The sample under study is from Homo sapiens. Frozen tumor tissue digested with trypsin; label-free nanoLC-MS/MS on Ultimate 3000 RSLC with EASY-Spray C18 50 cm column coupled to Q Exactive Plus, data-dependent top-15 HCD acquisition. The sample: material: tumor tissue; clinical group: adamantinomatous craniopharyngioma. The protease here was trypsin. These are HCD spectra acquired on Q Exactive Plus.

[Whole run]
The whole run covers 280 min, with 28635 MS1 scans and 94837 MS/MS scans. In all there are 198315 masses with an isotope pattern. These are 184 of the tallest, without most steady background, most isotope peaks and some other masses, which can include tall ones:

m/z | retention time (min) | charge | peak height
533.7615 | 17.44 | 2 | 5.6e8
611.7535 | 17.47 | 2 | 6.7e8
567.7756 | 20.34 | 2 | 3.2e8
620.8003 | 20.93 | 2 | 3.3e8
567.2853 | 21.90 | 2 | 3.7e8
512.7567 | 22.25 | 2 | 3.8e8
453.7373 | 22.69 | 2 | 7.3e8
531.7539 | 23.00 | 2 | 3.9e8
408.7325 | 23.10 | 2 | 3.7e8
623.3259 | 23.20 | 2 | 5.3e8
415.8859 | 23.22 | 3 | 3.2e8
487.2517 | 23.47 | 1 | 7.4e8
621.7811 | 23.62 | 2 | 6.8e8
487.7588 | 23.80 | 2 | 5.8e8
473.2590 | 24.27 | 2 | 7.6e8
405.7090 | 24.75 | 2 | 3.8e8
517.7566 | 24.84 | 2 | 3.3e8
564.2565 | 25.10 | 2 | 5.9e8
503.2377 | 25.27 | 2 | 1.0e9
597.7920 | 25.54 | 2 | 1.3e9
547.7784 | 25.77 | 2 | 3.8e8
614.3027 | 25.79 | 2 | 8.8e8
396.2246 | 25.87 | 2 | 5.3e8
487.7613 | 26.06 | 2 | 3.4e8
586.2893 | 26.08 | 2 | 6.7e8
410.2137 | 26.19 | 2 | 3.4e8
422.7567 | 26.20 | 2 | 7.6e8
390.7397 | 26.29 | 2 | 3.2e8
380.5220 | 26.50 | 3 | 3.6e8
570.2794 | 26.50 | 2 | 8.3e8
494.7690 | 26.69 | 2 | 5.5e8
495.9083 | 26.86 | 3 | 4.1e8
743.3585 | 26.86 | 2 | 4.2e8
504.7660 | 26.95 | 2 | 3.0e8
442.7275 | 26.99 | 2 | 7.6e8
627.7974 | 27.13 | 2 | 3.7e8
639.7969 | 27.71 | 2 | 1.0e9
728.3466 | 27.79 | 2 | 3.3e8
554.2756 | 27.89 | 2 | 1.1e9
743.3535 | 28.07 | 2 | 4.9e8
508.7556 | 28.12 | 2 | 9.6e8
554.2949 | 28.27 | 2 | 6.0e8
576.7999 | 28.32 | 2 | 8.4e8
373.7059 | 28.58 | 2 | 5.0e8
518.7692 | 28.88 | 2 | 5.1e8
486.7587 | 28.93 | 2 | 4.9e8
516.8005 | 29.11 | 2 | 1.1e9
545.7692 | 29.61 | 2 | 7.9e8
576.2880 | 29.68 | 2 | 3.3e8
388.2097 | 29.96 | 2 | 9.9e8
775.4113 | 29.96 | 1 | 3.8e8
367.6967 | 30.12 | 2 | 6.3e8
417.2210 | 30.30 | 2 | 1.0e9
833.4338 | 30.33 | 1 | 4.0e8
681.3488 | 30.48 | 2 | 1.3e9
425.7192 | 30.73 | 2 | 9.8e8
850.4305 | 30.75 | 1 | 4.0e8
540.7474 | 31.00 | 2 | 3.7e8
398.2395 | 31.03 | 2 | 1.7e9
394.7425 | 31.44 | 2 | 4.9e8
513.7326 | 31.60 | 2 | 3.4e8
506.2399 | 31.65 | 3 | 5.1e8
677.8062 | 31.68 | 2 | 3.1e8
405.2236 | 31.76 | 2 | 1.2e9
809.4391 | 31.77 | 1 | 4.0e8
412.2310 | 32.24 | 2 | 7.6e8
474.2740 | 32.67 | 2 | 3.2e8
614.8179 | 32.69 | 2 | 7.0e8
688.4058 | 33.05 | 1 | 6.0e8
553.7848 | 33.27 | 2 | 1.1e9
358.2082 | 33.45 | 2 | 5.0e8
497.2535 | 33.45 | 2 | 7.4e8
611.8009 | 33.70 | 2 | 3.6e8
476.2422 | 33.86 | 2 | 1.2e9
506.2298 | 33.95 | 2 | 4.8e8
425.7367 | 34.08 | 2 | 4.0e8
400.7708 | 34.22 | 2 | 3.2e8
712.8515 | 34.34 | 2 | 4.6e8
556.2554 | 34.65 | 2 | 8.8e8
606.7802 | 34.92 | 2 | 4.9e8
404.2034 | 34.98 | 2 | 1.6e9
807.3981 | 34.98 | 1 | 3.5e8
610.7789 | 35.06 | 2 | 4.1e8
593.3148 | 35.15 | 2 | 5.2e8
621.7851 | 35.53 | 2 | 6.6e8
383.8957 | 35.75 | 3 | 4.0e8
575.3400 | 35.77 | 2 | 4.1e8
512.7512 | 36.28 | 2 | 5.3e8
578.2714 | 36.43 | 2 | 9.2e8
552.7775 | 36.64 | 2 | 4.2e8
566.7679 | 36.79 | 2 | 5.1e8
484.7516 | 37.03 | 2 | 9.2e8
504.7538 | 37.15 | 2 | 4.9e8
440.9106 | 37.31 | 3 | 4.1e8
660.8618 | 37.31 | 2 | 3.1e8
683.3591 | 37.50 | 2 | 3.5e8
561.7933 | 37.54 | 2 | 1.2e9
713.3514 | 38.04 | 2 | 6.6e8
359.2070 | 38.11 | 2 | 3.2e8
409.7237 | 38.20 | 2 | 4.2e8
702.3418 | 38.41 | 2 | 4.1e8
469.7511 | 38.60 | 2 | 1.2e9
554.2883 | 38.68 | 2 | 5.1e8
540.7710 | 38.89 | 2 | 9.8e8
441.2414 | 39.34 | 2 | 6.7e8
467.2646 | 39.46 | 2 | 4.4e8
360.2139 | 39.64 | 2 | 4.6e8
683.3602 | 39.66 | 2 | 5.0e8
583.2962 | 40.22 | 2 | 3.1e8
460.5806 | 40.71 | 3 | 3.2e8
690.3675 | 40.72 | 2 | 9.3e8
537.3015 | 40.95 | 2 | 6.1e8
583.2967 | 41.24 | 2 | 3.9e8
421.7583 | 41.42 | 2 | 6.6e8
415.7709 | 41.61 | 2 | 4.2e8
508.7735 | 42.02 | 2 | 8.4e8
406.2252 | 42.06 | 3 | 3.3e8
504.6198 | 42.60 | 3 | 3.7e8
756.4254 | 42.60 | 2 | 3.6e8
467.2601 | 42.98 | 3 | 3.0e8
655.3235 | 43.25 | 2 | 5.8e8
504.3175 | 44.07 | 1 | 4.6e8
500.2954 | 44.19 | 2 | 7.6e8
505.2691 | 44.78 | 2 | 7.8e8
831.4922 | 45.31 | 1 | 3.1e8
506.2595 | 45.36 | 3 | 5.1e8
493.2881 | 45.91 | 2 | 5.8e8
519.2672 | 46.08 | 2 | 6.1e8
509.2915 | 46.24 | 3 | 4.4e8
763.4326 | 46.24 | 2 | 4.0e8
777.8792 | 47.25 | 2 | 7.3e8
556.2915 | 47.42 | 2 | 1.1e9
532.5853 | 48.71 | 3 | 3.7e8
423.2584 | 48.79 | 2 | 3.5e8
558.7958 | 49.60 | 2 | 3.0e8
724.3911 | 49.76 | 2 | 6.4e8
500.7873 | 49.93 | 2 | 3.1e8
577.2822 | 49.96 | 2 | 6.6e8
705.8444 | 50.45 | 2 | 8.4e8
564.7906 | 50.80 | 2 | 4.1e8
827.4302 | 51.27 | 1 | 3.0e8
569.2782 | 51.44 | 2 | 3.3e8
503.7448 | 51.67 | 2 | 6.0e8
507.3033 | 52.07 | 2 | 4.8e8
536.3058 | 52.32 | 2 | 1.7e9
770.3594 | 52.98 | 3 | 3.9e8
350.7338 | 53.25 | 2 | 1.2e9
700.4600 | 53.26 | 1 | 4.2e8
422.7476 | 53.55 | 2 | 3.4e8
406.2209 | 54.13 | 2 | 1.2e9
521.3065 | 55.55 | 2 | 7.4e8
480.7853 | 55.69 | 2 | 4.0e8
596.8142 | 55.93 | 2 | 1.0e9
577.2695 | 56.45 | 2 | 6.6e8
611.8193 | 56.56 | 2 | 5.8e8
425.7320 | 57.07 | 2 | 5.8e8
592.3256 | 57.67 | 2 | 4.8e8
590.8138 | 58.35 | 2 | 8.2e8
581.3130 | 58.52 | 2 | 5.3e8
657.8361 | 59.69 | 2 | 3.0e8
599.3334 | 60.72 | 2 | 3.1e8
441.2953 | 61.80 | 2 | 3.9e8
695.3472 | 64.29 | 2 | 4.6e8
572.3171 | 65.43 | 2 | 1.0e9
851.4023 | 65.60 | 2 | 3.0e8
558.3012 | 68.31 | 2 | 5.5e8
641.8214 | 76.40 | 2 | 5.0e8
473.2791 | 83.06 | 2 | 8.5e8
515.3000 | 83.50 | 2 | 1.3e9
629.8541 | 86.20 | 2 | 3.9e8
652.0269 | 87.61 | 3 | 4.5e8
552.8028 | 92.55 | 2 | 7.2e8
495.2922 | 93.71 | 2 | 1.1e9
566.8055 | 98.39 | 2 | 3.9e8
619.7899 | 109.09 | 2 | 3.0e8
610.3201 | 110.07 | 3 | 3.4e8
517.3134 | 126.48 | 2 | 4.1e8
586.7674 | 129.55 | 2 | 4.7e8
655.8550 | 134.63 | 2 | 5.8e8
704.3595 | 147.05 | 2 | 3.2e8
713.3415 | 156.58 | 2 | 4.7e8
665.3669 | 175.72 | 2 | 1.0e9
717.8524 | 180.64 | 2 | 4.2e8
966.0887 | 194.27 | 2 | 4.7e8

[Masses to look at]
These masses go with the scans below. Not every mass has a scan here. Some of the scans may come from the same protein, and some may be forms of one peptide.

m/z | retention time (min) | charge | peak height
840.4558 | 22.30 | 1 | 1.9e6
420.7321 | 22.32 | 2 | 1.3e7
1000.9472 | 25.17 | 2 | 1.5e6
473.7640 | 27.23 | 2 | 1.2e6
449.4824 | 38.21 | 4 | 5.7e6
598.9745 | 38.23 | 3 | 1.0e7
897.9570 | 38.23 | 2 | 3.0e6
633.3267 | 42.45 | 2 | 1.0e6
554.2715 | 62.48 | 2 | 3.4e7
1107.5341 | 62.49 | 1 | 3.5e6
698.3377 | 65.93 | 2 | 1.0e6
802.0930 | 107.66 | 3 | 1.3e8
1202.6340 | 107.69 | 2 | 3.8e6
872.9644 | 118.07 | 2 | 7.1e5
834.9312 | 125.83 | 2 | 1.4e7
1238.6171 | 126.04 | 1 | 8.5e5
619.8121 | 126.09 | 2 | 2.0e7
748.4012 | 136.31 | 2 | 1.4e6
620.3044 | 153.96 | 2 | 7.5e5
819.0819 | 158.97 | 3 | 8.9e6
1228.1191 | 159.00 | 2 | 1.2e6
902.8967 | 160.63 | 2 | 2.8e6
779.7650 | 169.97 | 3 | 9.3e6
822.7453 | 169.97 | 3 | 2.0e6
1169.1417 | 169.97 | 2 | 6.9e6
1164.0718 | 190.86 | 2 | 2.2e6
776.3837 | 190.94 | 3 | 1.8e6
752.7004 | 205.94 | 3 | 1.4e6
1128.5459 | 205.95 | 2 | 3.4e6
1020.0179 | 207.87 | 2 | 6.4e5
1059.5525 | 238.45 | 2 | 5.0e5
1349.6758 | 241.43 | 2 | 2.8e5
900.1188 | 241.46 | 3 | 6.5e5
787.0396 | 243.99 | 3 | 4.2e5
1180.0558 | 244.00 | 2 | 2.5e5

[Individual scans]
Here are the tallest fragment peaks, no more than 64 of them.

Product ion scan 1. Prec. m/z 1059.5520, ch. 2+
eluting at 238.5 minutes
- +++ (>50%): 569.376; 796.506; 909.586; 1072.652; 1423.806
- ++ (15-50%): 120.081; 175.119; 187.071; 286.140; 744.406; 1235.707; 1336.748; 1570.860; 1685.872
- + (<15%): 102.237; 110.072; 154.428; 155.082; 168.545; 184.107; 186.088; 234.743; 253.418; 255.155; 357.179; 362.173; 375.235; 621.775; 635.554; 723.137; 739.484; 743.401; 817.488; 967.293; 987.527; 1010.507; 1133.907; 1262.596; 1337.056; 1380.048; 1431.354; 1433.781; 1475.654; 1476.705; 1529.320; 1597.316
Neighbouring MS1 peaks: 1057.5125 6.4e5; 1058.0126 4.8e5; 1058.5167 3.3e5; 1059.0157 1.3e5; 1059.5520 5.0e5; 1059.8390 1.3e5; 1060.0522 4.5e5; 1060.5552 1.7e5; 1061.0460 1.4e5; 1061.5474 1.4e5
What it could be:
- GEVFDFSTYYLGGIPIAIR (confident)
Peak labels: y1 175.119, y5 569.376, y7 739.484, y8 796.506, y9 909.586, y10 1072.652, y11 1235.707, y12 1336.748, y13 1423.806, y14 1570.860, y15 1685.872, b2 187.071, b3 286.140, internal-VFD 362.173, immonium F 120.081

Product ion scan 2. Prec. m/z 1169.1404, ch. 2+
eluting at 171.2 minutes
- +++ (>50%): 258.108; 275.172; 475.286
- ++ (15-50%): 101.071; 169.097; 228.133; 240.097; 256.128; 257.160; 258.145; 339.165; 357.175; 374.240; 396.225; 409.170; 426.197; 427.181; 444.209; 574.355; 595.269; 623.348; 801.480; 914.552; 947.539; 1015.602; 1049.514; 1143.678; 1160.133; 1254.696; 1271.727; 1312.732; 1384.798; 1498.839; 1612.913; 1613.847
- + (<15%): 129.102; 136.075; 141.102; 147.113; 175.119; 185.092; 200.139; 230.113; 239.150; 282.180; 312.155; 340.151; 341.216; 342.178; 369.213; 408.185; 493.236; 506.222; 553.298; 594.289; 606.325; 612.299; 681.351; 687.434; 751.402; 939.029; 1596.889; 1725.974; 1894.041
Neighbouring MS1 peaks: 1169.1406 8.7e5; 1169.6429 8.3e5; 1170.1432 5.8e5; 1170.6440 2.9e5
What it could be:
- QEVSPALNNLQQTLNIVTVQK (confident)
Peak labels: y1 147.113, y2 275.172, y3 374.240, y4 475.286, y5 574.355, y6 687.434, y7 801.480, y8 914.552, y9 1015.602, y10 1143.678, y11 1271.727, y12 1384.798, y13 1498.839, y14 1612.913, y15 1725.974, y17 1894.041, y17++ 947.539, b2 258.108, b3 357.175, b4 444.209, b6 612.299, y1-H2O 129.102, y2-H2O 257.160, y2-NH3 258.145, y11-NH3 1254.696, y17-NH3++ 939.029, b2-H2O 240.097, b3-H2O 339.165, b3-NH3 340.151, b4-H2O 426.197, b4-NH3 427.181, b6-H2O 594.289, b6-NH3 595.269, b10-NH3 1049.514, a1 101.071, a2 230.113, precursor-H2O++ 1160.133, internal-PA-CO 141.102, internal-PA 169.097, internal-SP 185.092, internal-LN-CO 200.139, internal-LN 228.133, internal-SPA 256.128, internal-PAL 282.180, internal-LNI 341.216, internal-LNN 342.178, internal-SPAL 369.213, internal-PALN 396.225, internal-PALNNL 623.348

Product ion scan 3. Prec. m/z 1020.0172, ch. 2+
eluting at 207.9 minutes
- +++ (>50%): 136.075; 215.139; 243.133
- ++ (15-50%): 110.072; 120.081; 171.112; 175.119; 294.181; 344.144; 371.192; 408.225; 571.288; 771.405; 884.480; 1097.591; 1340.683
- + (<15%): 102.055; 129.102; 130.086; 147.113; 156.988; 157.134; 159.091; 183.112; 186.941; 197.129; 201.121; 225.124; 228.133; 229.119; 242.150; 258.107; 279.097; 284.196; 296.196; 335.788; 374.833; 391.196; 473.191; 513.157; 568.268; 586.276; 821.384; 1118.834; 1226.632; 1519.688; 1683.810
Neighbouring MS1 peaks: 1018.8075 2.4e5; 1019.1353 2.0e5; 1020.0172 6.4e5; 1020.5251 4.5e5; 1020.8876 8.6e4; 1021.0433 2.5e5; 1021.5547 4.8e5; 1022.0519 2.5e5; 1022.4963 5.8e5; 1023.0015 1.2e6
What it could be:
- IELDDLNENVLSLYNFK (confident)
Peak labels: y1 147.113, y2 294.181, y3 408.225, y4 571.288, y6 771.405, y7 884.480, y9 1097.591, y10 1226.632, y11 1340.683, y14 1683.810, b2 243.133, b5 586.276, y1-H2O 129.102, y1-NH3 130.086, y3-NH3 391.196, b2-H2O 225.124, b5-H2O 568.268, a2 215.139, internal-LS-H2O 183.112, internal-LS 201.121, internal-LN 228.133, internal-LD 229.119, internal-LDD 344.144, immonium E 102.055, immonium F 120.081, immonium Y 136.075

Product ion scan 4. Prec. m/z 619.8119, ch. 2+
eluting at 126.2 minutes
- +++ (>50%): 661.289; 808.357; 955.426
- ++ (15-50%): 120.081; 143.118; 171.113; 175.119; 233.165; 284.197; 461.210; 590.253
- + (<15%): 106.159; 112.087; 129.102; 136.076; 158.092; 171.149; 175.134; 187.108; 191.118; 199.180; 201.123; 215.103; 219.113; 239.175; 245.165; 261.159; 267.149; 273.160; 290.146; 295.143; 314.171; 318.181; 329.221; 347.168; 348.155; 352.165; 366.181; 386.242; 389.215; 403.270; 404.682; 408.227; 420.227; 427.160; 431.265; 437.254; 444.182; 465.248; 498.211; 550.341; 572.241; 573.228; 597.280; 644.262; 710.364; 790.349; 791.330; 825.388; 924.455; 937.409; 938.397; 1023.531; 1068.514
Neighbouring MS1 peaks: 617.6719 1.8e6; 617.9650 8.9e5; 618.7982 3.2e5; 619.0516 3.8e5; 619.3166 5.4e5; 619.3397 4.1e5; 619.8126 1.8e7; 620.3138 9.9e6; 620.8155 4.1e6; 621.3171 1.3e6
What it could be:
- GLLFFAENGDR (confident)
Peak labels: y1 175.119, y2 290.146, y3 347.168, y4 461.210, y5 590.253, y6 661.289, y7 808.357, y7++ 404.682, y8 955.426, y9 1068.514, b2 171.113, b3 284.197, b4 431.265, y1-NH3 158.092, y4-NH3 444.182, y5-H2O 572.241, y5-NH3 573.228, y6-NH3 644.262, y7-H2O 790.349, y7-NH3 791.330, y8-H2O 937.409, y8-NH3 938.397, a2 143.118, a4 403.270, internal-FA-CO 191.118, internal-FA 219.113, internal-LF-CO 233.165, internal-LF 261.159, internal-FF-CO 267.149, internal-FF 295.143, internal-FAE 348.155, internal-FFA 366.181, internal-LFF 408.227, immonium R-NH3 112.087, immonium F 120.081

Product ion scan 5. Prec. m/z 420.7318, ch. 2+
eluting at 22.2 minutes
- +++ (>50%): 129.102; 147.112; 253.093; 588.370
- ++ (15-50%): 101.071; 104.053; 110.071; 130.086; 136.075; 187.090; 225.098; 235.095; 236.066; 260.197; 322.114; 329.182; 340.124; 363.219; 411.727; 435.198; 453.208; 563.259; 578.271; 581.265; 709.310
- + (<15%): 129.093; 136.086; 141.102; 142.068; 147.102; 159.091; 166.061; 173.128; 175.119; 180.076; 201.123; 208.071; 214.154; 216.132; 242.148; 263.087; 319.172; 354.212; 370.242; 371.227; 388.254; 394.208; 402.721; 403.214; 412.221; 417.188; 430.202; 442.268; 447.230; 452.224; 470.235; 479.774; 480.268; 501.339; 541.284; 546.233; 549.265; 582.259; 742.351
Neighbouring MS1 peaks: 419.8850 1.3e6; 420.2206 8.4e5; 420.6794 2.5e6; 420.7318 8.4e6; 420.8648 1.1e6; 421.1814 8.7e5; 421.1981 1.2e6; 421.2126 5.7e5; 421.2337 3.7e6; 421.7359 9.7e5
What it could be:
- DHSIQIK (confident)
Peak labels: y1 147.112, y2 260.197, y3 388.254, y4 501.339, y5 588.370, y6++ 363.219, b2 253.093, b3 340.124, b4 453.208, b5 581.265, y1-H2O 129.102, y1-NH3 130.086, y3-H2O 370.242, y3-NH3 371.227, y6-H2O++ 354.212, b3-H2O 322.114, b4-H2O 435.198, b5-H2O 563.259, a2 225.098, precursor-H2O++ 411.727, precursor-NH3++ 412.221, internal-SI-CO 173.128, internal-SI 201.123, internal-IQ-CO 214.154, internal-IQ 242.148, internal-SIQ 329.182, internal-SIQI 442.268, immonium Q 101.071, immonium H 110.071
Further peaks fit a co-eluting peptide: MMMQSGR/2 at m/z 420.68, with y1 175.119, b2 263.087, y3 319.172, y4 447.230, y5 578.271, y6 709.310

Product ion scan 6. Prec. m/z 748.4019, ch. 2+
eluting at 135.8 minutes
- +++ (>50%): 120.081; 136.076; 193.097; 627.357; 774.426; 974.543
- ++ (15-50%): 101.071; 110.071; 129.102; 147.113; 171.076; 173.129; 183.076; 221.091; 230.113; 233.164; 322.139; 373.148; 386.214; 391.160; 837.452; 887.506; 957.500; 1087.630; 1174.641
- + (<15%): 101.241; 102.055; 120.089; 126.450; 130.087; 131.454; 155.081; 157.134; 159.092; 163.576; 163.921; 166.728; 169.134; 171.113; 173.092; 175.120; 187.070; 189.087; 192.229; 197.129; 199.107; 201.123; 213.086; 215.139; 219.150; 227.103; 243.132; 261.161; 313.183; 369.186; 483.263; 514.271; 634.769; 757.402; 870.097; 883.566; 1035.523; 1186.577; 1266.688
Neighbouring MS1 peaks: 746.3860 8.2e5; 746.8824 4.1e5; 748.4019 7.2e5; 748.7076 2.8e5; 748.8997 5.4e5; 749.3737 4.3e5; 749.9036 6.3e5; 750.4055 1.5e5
What it could be:
- GYTSLSLFLQRPN (confident)
Peak labels: y2 230.113, y3 386.214, y4 514.271, y5 627.357, y6 774.426, y7 887.506, y8 974.543, y9 1087.630, y10 1174.641, b2 221.091, b3 322.139, b11 1266.688, y2-NH3 213.086, y3-NH3 369.186, y6-NH3 757.402, y8-NH3 957.500, b4-H2O 391.160, a2 193.097, internal-TS-H2O 171.076, internal-SL-CO 173.129, internal-TS 189.087, internal-SL 201.123, internal-LF-CO 233.164, internal-LF 261.161, immonium Q 101.071, immonium F 120.081, immonium Y 136.076

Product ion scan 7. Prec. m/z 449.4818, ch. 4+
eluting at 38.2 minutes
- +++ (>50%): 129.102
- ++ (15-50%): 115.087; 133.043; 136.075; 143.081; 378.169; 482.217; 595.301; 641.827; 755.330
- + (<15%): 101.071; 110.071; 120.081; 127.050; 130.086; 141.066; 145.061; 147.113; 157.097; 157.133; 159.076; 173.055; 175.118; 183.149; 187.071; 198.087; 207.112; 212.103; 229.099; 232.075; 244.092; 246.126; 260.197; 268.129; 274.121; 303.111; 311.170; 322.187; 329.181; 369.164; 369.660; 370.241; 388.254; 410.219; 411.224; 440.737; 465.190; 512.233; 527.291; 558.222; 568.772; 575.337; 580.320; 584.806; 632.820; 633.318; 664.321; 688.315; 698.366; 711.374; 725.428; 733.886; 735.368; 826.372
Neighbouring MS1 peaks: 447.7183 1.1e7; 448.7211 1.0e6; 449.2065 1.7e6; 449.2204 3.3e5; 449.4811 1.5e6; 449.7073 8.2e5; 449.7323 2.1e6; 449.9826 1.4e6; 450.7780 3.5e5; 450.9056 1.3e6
Relative to scan 5, the neutral mass is about 954.45 Da heavier. Recurring here: that scan's y1, y2 and y3.
What it could be:
- GVGDAINN[+0.9840]GRDHSIQIK (confident)
Peak labels: y1 147.113, y2 260.197, y3 388.254, y6 725.428, y9++ 527.291, y10++ 584.806, y11++ 641.827, y12++ 698.366, y13++ 733.886, b2 157.097, y1-NH3 130.086, y3-H2O 370.241, y11-H2O++ 632.820, y11-NH3++ 633.318, a2 129.102, internal-GDA 244.092, internal-SIQ-H2O 311.170, internal-SIQ 329.181, immonium Q 101.071, immonium H 110.071

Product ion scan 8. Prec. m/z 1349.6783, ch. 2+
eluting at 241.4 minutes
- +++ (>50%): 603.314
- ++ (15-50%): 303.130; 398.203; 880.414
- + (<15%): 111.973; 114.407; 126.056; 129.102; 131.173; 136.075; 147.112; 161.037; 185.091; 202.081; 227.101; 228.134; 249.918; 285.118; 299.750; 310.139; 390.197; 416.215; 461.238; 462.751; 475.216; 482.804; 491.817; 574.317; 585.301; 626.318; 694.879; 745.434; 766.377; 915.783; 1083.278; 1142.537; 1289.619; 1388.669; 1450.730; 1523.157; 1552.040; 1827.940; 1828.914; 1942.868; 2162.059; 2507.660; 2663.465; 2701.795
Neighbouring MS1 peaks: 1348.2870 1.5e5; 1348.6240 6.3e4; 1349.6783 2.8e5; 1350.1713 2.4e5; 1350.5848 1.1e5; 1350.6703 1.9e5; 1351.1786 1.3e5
What it could be:
- SNTLLNLDPENVVFYVGGYPPDFK (fairly confident)
Peak labels: y1 147.112, y5 603.314, y6 766.377, y8 880.414, y10 1142.537, y11 1289.619, y12 1388.669, b2 202.081, b3 303.130, b4 416.215, y1-H2O 129.102, y5-H2O 585.301, b3-H2O 285.118, b4-H2O 398.203, b6-NH3 626.318, internal-PE 227.101, internal-LN 228.134, internal-PPD 310.139, immonium Y 136.075

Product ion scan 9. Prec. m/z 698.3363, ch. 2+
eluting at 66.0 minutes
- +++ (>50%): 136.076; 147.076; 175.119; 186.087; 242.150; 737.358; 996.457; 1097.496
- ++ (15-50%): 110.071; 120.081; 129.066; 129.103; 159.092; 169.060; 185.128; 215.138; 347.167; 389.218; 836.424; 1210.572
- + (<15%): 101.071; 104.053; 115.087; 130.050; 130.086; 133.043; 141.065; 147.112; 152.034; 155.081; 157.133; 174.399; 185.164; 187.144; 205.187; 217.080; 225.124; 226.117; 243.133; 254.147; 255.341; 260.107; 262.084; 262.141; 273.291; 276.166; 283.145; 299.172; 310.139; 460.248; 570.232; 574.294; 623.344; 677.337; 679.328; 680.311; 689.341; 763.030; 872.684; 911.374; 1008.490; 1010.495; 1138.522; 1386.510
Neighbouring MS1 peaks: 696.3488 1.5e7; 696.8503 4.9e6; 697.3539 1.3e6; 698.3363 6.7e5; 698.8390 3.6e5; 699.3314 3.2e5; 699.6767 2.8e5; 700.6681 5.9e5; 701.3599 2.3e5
What it could be:
- GQLTC[+57.0215]VYNLGDR (confident)
Peak labels: y1 175.119, y3 347.167, y4 460.248, y5 574.294, y6 737.358, y7 836.424, y8 996.457, y9 1097.496, b2 186.087, b3 299.172, b2-NH3 169.060, internal-LT-CO 187.144, internal-LT 215.138, internal-QL 242.150, internal-C[+57.0215]V 260.107, internal-TC[+57.0215] 262.084, immonium Q 101.071, immonium C(cam) 133.043, immonium Y 136.076

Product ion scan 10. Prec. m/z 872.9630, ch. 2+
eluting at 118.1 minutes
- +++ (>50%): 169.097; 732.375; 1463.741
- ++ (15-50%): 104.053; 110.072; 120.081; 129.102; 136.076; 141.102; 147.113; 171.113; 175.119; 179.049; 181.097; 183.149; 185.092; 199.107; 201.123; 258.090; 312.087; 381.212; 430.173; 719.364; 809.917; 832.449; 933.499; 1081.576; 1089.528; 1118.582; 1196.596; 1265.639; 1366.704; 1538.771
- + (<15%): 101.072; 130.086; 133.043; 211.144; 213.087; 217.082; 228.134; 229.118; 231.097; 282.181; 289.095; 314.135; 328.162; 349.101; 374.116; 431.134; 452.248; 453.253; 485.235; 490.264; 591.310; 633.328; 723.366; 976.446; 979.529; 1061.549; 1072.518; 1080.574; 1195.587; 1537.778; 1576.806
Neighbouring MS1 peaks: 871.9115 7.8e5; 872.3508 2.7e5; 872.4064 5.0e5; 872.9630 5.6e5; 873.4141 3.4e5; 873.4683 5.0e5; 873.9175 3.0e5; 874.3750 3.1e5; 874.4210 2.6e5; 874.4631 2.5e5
What it could be:
- APIPTFGQTIQTTVDR (confident)
Peak labels: y1 175.119, y4 490.264, y5 591.310, y6 719.364, y7 832.449, y8 933.499, y9 1061.549, y10 1118.582, y11 1265.639, y11++ 633.328, y12 1366.704, y13 1463.741, y13++ 732.375, y14 1576.806, b2 169.097, b3 282.181, y13-H2O++ 723.366, a2 141.102, internal-PT-CO 171.113, internal-PT-H2O 181.097, internal-PI-CO 183.149, internal-PT 199.107, internal-TV 201.123, internal-PI 211.144, immonium Q 101.072, immonium F 120.081

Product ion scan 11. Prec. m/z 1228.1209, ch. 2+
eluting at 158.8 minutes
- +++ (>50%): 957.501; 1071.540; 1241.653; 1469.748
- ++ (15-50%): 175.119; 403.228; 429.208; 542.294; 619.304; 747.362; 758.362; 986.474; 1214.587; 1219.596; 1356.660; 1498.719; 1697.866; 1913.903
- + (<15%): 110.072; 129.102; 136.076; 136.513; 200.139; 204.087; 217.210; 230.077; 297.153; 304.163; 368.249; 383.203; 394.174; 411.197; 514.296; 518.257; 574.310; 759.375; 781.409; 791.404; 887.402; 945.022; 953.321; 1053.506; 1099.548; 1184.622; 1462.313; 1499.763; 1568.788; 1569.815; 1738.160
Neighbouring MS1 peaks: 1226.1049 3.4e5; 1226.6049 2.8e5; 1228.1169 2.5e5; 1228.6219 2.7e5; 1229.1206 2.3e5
What it could be:
- KANDITDEVLDGLNPIQTDVER (confident)
Peak labels: y1 175.119, y2 304.163, y3 403.228, y4 518.257, y5 619.304, y6 747.362, y8 957.501, y9 1071.540, y10 1184.622, y11 1241.653, y12 1356.660, y13 1469.748, y15 1697.866, b2 200.139, b4 429.208, b5 542.294, b7 758.362, b8 887.402, b9 986.474, b10 1099.548, b11 1214.587, b14 1498.719, b3-NH3 297.153, b4-H2O 411.197, a5 514.296, precursor-NH3++ 1219.596, internal-ND 230.077

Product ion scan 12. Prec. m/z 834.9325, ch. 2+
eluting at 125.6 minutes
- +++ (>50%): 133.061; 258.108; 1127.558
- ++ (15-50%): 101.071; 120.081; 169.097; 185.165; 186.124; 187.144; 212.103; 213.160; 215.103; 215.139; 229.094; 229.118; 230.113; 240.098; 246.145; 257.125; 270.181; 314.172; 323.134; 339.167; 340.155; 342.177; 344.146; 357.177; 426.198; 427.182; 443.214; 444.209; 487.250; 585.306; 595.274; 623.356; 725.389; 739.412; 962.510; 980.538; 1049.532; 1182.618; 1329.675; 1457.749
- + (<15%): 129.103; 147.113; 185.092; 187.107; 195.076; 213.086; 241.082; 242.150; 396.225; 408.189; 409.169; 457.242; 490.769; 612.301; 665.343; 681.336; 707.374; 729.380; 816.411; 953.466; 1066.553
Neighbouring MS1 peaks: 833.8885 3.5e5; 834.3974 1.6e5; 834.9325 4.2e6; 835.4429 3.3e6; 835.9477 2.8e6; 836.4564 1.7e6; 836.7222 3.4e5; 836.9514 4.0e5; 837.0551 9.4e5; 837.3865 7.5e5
Compared with scan 2, the neutral mass is about 668.42 Da lighter. The peaks in common include that scan's b2, b3, b4 and b6. Moved by the same mass: that scan's y7 to 133.061 (y1 here).
What it could be:
- QEVSPALNNLQQTLN (confident)
Peak labels: y1 133.061, y2 246.145, b2 258.108, b3 357.177, b4 444.209, b6 612.301, b7 725.389, b9 953.466, b10 1066.553, y2-NH3 229.118, y4-H2O 457.242, y5-H2O 585.306, b2-H2O 240.098, b2-NH3 241.082, b3-H2O 339.167, b4-H2O 426.198, b4-NH3 427.182, b6-NH3 595.274, b7-H2O 707.374, b10-NH3 1049.532, a1 101.071, a2 230.113, internal-PA 169.097, internal-SP 185.092, internal-VS 187.107, internal-TL-CO 187.144, internal-TL 215.139, internal-NN 229.094, internal-LQ 242.150, internal-QQ 257.125, internal-LNN 342.177, internal-PALN 396.225, internal-PALNNL 623.356

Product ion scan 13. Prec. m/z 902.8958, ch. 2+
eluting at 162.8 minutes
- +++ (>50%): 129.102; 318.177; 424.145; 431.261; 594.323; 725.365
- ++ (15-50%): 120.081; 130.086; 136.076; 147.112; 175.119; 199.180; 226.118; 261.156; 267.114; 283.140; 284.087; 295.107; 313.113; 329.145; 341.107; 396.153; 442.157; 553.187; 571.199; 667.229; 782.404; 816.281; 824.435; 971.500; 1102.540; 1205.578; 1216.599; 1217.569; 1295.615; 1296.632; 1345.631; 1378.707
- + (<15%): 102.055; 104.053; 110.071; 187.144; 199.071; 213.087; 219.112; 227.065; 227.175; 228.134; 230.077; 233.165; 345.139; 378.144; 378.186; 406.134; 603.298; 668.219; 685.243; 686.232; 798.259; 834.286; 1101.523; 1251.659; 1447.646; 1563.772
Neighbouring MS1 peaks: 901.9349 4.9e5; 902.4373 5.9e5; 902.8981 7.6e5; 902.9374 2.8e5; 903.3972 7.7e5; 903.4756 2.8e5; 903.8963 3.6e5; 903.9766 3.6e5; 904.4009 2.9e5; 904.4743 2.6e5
What it could be:
- EN[+0.9840]GGTENMFVMYLGNK (confident)
Peak labels: y1 147.112, y2 261.156, y3 318.177, y4 431.261, y5 594.323, y6 725.365, y7 824.435, y8 971.500, y9 1102.540, y11 1345.631, b8 834.286, y1-H2O 129.102, y1-NH3 130.086, b2-H2O 227.065, b3-H2O 284.087, b4-H2O 341.107, b5-H2O 442.157, b6-H2O 571.199, b7-H2O 685.243, b7-NH3 686.232, b8-H2O 816.281, a1 102.055, internal-N[+0.9840]GG 230.077, internal-TEN 345.139, internal-MFV 378.186, immonium M 104.053, immonium F 120.081, immonium Y 136.076

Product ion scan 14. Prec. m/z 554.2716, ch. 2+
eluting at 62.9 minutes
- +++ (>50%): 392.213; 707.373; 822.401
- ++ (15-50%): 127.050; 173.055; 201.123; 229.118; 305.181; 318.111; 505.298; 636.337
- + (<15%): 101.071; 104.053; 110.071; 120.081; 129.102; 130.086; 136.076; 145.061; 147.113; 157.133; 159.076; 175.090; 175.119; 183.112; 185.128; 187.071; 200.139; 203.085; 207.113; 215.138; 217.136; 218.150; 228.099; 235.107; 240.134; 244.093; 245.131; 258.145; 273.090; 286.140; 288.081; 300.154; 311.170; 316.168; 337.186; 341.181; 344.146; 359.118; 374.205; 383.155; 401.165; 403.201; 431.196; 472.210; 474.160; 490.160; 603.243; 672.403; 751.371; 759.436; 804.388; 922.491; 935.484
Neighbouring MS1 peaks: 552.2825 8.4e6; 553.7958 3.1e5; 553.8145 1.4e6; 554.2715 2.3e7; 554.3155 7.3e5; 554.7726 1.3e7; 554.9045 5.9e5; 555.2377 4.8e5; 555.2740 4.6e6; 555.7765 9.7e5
What it could be:
- GDIDAMISSAK (confident)
Peak labels: y1 147.113, y2 218.150, y3 305.181, y4 392.213, y5 505.298, y6 636.337, y7 707.373, y8 822.401, y9 935.484, b2 173.055, b3 286.140, b4 401.165, b6 603.243, y1-H2O 129.102, y1-NH3 130.086, y2-H2O 200.139, y2-NH3 201.123, y4-H2O 374.205, y8-H2O 804.388, b4-H2O 383.155, a2 145.061, a3 258.145, internal-SA 159.076, internal-AM-CO 175.090, internal-DA 187.071, internal-AM 203.085, internal-MI-CO 217.136, internal-DI 229.118, internal-MI 245.131, internal-IDA 300.154, internal-AMI 316.168, internal-DAM 318.111, internal-DID 344.146, internal-AMIS 403.201, internal-IDAM 431.196, immonium M 104.053

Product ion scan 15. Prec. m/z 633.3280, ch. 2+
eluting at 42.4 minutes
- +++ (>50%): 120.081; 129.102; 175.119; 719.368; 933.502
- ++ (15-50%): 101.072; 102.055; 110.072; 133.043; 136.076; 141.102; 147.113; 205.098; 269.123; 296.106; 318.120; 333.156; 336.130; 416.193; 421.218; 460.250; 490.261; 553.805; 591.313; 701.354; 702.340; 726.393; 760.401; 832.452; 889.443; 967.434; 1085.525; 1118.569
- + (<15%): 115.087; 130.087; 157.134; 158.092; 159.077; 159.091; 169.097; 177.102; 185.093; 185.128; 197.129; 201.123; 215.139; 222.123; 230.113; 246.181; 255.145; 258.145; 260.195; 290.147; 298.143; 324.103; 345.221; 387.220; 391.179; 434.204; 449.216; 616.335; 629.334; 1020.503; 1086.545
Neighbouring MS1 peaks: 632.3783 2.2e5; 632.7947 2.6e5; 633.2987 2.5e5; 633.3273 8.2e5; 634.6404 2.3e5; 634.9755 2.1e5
Against scan 10, this peptide measures about 479.27 Da lighter. Shared peaks include that scan's y1, y4, y5, y6, y7 and y8.
What it could be:
- FGQTIQTTVDR (confident)
Peak labels: y1 175.119, y2 290.147, y4 490.261, y5 591.313, y6 719.368, y7 832.452, y8 933.502, b2 205.098, b3 333.156, b4 434.204, y1-NH3 158.092, y6-H2O 701.354, y6-NH3 702.340, b4-H2O 416.193, a2 177.102, internal-TI-H2O 197.129, internal-TV 201.123, internal-TI 215.139, internal-QT 230.113, immonium Q 101.072, immonium F 120.081

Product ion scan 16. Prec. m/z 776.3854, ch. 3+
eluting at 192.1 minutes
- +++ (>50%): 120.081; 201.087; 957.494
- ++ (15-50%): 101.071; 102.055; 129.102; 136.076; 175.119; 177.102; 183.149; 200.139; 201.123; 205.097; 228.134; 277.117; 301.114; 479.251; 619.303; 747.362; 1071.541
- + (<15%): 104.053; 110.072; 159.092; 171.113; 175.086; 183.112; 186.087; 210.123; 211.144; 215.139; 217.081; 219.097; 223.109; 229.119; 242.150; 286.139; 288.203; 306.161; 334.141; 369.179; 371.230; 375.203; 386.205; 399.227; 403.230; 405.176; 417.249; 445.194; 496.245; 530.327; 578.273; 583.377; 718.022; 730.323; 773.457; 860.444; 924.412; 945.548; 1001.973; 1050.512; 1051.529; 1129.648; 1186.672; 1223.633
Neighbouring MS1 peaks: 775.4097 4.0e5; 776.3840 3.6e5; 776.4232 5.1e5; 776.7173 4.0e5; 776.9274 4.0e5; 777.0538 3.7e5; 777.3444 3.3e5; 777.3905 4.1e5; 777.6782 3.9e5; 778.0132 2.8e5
Against scan 11, the neutral mass is about 128.09 Da lighter. Shared peaks include scan 11's y1, y3, y5, y6, y8 and y9. Shifted by that mass: that scan's b4 to 301.114 (b3 here).
What it could be:
- ANDITDEVLDGLNPIQTDVER (fairly confident)
Peak labels: y1 175.119, y3 403.230, y5 619.303, y6 747.362, y7 860.444, y8 957.494, y8++ 479.251, y9 1071.541, b2 186.087, b3 301.114, y3-NH3 386.205, y11-H2O 1223.633, internal-LDG 286.139, internal-DITD 445.194, immonium Q 101.071, immonium E 102.055

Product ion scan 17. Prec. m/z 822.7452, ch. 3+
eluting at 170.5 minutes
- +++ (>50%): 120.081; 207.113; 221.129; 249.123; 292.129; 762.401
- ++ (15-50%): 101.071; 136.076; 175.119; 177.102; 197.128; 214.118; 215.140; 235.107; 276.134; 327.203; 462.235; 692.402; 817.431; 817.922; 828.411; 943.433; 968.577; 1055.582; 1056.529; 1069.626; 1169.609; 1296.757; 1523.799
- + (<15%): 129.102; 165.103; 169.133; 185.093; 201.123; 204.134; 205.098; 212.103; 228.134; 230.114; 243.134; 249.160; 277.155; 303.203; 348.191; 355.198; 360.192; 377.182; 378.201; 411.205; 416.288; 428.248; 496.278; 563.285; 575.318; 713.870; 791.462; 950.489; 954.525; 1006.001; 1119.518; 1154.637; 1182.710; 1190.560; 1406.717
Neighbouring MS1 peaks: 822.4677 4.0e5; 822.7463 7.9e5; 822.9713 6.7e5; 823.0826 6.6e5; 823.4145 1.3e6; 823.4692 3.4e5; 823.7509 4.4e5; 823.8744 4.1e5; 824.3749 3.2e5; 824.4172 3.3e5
What it could be:
- SFGFQTFQPSGILLDHQTWTR (confident)
Peak labels: y1 175.119, y4 563.285, y6 828.411, y8 1056.529, y9 1169.609, y12++ 713.870, y13++ 762.401, y16++ 950.489, b2 235.107, b3 292.129, b8 943.433, b14 1523.799, y14-H2O++ 817.431, y14-NH3++ 817.922, y17-NH3++ 1006.001, a2 207.113, internal-FG-CO 177.102, internal-PS 185.093, internal-FG 205.098, internal-QT-H2O 212.103, internal-TF-CO 221.129, internal-QT 230.114, internal-TF 249.123, internal-FQ 276.134, internal-PSGI 355.198, internal-FQT 377.182, immonium Q 101.071, immonium F 120.081

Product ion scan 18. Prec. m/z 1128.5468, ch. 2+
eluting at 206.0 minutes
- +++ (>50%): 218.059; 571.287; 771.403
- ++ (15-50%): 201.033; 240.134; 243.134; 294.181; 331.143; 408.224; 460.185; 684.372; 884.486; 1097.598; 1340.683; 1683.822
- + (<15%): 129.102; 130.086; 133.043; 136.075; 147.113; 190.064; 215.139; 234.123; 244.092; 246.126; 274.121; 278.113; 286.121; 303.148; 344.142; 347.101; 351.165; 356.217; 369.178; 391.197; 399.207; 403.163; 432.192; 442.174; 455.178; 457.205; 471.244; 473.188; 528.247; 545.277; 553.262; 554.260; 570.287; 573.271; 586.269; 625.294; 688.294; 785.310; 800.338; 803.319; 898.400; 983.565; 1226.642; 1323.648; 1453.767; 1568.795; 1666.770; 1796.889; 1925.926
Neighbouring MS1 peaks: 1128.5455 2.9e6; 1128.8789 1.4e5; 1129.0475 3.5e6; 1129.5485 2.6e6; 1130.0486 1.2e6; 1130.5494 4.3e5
Compared with scan 3, this peptide measures about 217.06 Da heavier. Shared peaks include that scan's y3, y4, y6, y7, y9, y10, y11 and y14. Moved by the same mass: scan 3's b2 to 460.185 (b4 here), b5 to 803.319 (b7 here).
What it could be:
- GC[+57.0215]IELDDLNENVLSLYNFK (confident)
Peak labels: y1 147.113, y2 294.181, y3 408.224, y4 571.287, y5 684.372, y6 771.403, y7 884.486, y9 1097.598, y10 1226.642, y11 1340.683, y12 1453.767, y13 1568.795, y14 1683.822, y15 1796.889, b2 218.059, b3 331.143, b4 460.185, b5 573.271, b6 688.294, b7 803.319, y1-H2O 129.102, y1-NH3 130.086, y3-NH3 391.197, y4-NH3 554.260, y11-NH3 1323.648, b4-H2O 442.174, b7-H2O 785.310, b8-H2O 898.400, a2 190.064, a3 303.148, a4 432.192, a5 545.277, internal-IE-CO 215.139, internal-IE 243.134, internal-NE 244.092, internal-C[+57.0215]I-CO 246.126, internal-C[+57.0215]I 274.121, internal-YN 278.113, internal-LDD 344.142, internal-IEL 356.217, internal-C[+57.0215]IE 403.163, internal-NENV 457.205, internal-IELD 471.244, internal-ELDD 473.188, immonium C(cam) 133.043, immonium Y 136.075

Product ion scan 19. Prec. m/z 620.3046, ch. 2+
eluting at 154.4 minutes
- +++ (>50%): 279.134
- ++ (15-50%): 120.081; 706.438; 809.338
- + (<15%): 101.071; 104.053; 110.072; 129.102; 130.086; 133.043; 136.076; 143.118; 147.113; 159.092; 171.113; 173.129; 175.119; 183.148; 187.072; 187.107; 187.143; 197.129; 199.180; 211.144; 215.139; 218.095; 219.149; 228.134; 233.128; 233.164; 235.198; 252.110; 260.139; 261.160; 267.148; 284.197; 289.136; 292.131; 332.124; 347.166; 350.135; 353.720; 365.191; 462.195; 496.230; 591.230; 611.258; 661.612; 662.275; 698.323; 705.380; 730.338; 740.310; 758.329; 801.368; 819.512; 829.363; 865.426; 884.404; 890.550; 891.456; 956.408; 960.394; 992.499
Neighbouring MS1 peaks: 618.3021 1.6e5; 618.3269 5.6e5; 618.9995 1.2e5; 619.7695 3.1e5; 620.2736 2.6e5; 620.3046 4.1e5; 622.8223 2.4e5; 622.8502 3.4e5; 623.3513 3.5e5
Compared with scan 4, this peptide measures about 0.99 Da heavier. Shared peaks include scan 4's b2, b3, y1 and y3. Shifted by that mass: that scan's y4 to 462.195, y5 to 591.230, y6 to 662.275, y7 to 809.338, y8 to 956.408.
What it could be:
- GLLFFAEN[+0.9840]GDR (confident)
Peak labels: y1 175.119, y3 347.166, y4 462.195, y5 591.230, y6 662.275, y7 809.338, y8 956.408, b2 171.113, b3 284.197, a2 143.118, immonium F 120.081

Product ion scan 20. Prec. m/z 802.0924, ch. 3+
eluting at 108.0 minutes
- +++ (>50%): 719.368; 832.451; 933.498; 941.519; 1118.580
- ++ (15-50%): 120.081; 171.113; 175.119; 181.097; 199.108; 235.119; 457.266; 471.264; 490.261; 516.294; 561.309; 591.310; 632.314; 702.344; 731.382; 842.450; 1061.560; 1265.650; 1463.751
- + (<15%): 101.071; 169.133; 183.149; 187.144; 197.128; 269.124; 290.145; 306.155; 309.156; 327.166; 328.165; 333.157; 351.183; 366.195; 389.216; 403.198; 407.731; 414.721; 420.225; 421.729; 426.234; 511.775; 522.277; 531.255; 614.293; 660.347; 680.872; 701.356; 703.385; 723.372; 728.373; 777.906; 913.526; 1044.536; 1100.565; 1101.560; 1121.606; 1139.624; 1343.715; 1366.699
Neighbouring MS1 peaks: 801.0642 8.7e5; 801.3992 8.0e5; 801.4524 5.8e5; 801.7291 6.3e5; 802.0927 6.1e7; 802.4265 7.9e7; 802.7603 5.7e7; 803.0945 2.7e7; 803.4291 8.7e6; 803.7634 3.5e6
Relative to scan 10, this peptide measures about 659.34 Da heavier. Recurring here: scan 10's y6, y7, y8, y9, y10, y11, y12 and y13. Shifted by that mass: scan 10's b3 to 941.519 (b9 here).
What it could be:
- VPTQPHAPIPTFGQTIQTTVDR (confident)
Peak labels: y1 175.119, y2 290.145, y3 389.216, y4 490.261, y5 591.310, y6 719.368, y7 832.451, y8 933.498, y9 1061.560, y10 1118.580, y11 1265.650, y12 1366.699, y13 1463.751, b2 197.128, b4 426.234, b6 660.347, b7 731.382, b7++ 366.195, b8++ 414.721, b9 941.519, b9++ 471.264, b11 1139.624, b13 1343.715, y6-H2O 701.356, y6-NH3 702.344, y6-H2O++ 351.183, y9-NH3 1044.536, y9-H2O++ 522.277, y10-H2O 1100.565, y10-NH3 1101.560, y13-H2O++ 723.372, b11-H2O 1121.606, b11-H2O++ 561.309, b15-H2O++ 777.906, a2 169.133, a7 703.385, a9 913.526, internal-PT-CO 171.113, internal-PT-H2O 181.097, internal-PT 199.108, internal-PH 235.119, internal-PHA 306.155, internal-PTQ-H2O 309.156, internal-PTQ 327.166, internal-FGQ 333.157, internal-PTFG 403.198, internal-PHAPI 516.294, internal-PTFGQ 531.255, internal-PTQPHA 632.314, immonium Q 101.071, immonium F 120.081

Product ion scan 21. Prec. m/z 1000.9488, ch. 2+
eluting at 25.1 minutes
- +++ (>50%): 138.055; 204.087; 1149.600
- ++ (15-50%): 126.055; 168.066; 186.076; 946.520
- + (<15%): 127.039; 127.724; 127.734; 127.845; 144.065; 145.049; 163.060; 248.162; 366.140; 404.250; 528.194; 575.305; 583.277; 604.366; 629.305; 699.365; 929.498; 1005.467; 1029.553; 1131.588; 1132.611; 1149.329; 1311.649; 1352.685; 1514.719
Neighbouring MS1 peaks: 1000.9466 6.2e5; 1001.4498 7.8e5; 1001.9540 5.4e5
What it could be:
- LN[+1054.3700]DTVGVTK (fairly confident)
Peak labels: y2 248.162, y4 404.250, y6 604.366, b7 699.365, b6-NH3 583.277, ox HexNAc fragment 138.055, ox HexNAc fragment 144.065, ox HexNAc-2H2O 168.066, ox HexNAc-H2O 186.076, ox HexNAc 204.087, ox HexHexNAc 366.140, ox Hex2HexNAc 528.194, Y1++ 575.305, Y0 946.520, Y1 1149.600, Y2 1352.685, Y3 1514.719

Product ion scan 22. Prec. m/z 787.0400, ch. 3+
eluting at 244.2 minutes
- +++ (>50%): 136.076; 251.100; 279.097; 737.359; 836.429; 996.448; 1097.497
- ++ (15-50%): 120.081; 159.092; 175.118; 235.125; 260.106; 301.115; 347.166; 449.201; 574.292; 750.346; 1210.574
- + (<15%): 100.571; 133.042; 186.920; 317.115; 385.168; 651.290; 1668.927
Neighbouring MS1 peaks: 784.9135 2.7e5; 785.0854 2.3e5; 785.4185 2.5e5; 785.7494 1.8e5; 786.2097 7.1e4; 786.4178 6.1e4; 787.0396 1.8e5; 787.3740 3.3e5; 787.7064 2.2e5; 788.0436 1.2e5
Relative to scan 9, the neutral mass is about 963.44 Da heavier. Shared peaks include that scan's y1, y3, y5, y6, y7, y8 and y9.
What it could be:
- DYIGMAVVDGQLTC[+57.0215]VYNLGDR (confident)
Peak labels: y1 175.118, y3 347.166, y5 574.292, y6 737.359, y7 836.429, y8 996.448, y9 1097.497, y10 1210.574, b2 279.097, b4 449.201, b7 750.346, a2 251.100, internal-C[+57.0215]V 260.106, internal-DGQ 301.115, immonium C(cam) 133.042, immonium Y 136.076

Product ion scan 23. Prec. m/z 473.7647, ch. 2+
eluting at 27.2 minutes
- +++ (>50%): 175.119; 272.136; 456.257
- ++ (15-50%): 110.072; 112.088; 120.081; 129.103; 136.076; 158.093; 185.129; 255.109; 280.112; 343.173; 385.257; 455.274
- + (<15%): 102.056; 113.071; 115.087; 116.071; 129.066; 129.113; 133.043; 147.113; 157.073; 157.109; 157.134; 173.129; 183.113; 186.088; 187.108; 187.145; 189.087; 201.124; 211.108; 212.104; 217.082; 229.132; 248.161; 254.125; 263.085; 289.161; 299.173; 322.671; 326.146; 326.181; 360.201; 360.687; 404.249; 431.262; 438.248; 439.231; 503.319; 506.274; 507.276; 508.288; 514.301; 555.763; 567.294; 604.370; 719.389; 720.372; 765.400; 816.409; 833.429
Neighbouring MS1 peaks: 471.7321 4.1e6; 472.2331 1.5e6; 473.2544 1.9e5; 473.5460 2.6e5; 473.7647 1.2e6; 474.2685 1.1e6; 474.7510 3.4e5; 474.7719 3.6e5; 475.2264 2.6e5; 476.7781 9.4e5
What it could be:
- LNDTVGVTK (fairly confident)
Peak labels: y1 147.113, y2 248.161, y4 404.249, y5 503.319, y6 604.370, y7 719.389, y7++ 360.201, y8 833.429, y1-H2O 129.103, y8-NH3 816.409, b2-NH3 211.108

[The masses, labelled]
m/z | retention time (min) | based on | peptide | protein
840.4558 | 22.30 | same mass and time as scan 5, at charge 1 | DHSIQIK | LAMA3
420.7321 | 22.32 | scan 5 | DHSIQIK | LAMA3
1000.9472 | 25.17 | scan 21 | LN[+1054.3700]DTVGVTK | LAMA3
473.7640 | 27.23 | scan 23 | LNDTVGVTK | LAMA3
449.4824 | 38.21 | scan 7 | GVGDAINN[+0.9840]GRDHSIQIK | LAMA3
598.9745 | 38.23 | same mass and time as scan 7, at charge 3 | GVGDAINN[+0.9840]GRDHSIQIK | LAMA3
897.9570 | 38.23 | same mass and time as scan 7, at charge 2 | GVGDAINN[+0.9840]GRDHSIQIK | LAMA3
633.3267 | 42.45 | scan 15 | FGQTIQTTVDR | LAMA3
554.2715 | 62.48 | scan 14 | GDIDAMISSAK | LAMA3
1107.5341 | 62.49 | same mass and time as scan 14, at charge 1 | GDIDAMISSAK | LAMA3
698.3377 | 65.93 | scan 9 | GQLTC[+57.0215]VYNLGDR | LAMA3
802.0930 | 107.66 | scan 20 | VPTQPHAPIPTFGQTIQTTVDR | LAMA3
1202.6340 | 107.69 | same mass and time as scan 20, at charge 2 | VPTQPHAPIPTFGQTIQTTVDR | LAMA3
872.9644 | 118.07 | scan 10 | APIPTFGQTIQTTVDR | LAMA3
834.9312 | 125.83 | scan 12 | QEVSPALNNLQQTLN | LAMA3
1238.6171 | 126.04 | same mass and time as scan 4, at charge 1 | GLLFFAENGDR | LAMA3
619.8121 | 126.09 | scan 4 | GLLFFAENGDR | LAMA3
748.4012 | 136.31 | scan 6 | GYTSLSLFLQRPN | LAMA3
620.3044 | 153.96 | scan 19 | GLLFFAEN[+0.9840]GDR | LAMA3
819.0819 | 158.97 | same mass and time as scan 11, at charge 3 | KANDITDEVLDGLNPIQTDVER | LAMA3
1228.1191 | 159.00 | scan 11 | KANDITDEVLDGLNPIQTDVER | LAMA3
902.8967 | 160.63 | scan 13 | EN[+0.9840]GGTENMFVMYLGNK | LAMA3
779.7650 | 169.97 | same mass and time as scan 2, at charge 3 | QEVSPALNNLQQTLNIVTVQK | LAMA3
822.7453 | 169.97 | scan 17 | SFGFQTFQPSGILLDHQTWTR | LAMA3
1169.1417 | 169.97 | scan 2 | QEVSPALNNLQQTLNIVTVQK | LAMA3
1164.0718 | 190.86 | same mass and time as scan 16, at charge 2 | ANDITDEVLDGLNPIQTDVER | LAMA3
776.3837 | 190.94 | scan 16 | ANDITDEVLDGLNPIQTDVER | LAMA3
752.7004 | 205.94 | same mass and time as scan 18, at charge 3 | GC[+57.0215]IELDDLNENVLSLYNFK | LAMA3
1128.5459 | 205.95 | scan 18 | GC[+57.0215]IELDDLNENVLSLYNFK | LAMA3
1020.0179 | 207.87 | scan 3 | IELDDLNENVLSLYNFK | LAMA3
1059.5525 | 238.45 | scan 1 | GEVFDFSTYYLGGIPIAIR | LAMA3
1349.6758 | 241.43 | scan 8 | SNTLLNLDPENVVFYVGGYPPDFK | LAMA3
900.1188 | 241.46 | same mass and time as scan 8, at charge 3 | SNTLLNLDPENVVFYVGGYPPDFK | LAMA3
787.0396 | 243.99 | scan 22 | DYIGMAVVDGQLTC[+57.0215]VYNLGDR | LAMA3
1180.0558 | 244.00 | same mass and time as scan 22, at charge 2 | DYIGMAVVDGQLTC[+57.0215]VYNLGDR | LAMA3

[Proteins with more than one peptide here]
- Scans 1, 2, 3, 4, 5, 6, 7, 8, 9, 10, 11, 12, 13, 14, 15, 16, 17, 18, 19, 20, 21, 22 and 23: 21 peptides of Laminin subunit alpha-3 (LAMA3, Q16787). These scans cover residues 2239-2259, 2279-2289, 2294-2315, 2412-2424, 2427-2442, 2447-2467, 2525-2548, 2560-2578, 2611-2643, 2669-2685, 2706-2724, 2750-2758 and 2794-2814 of its 3333 residues.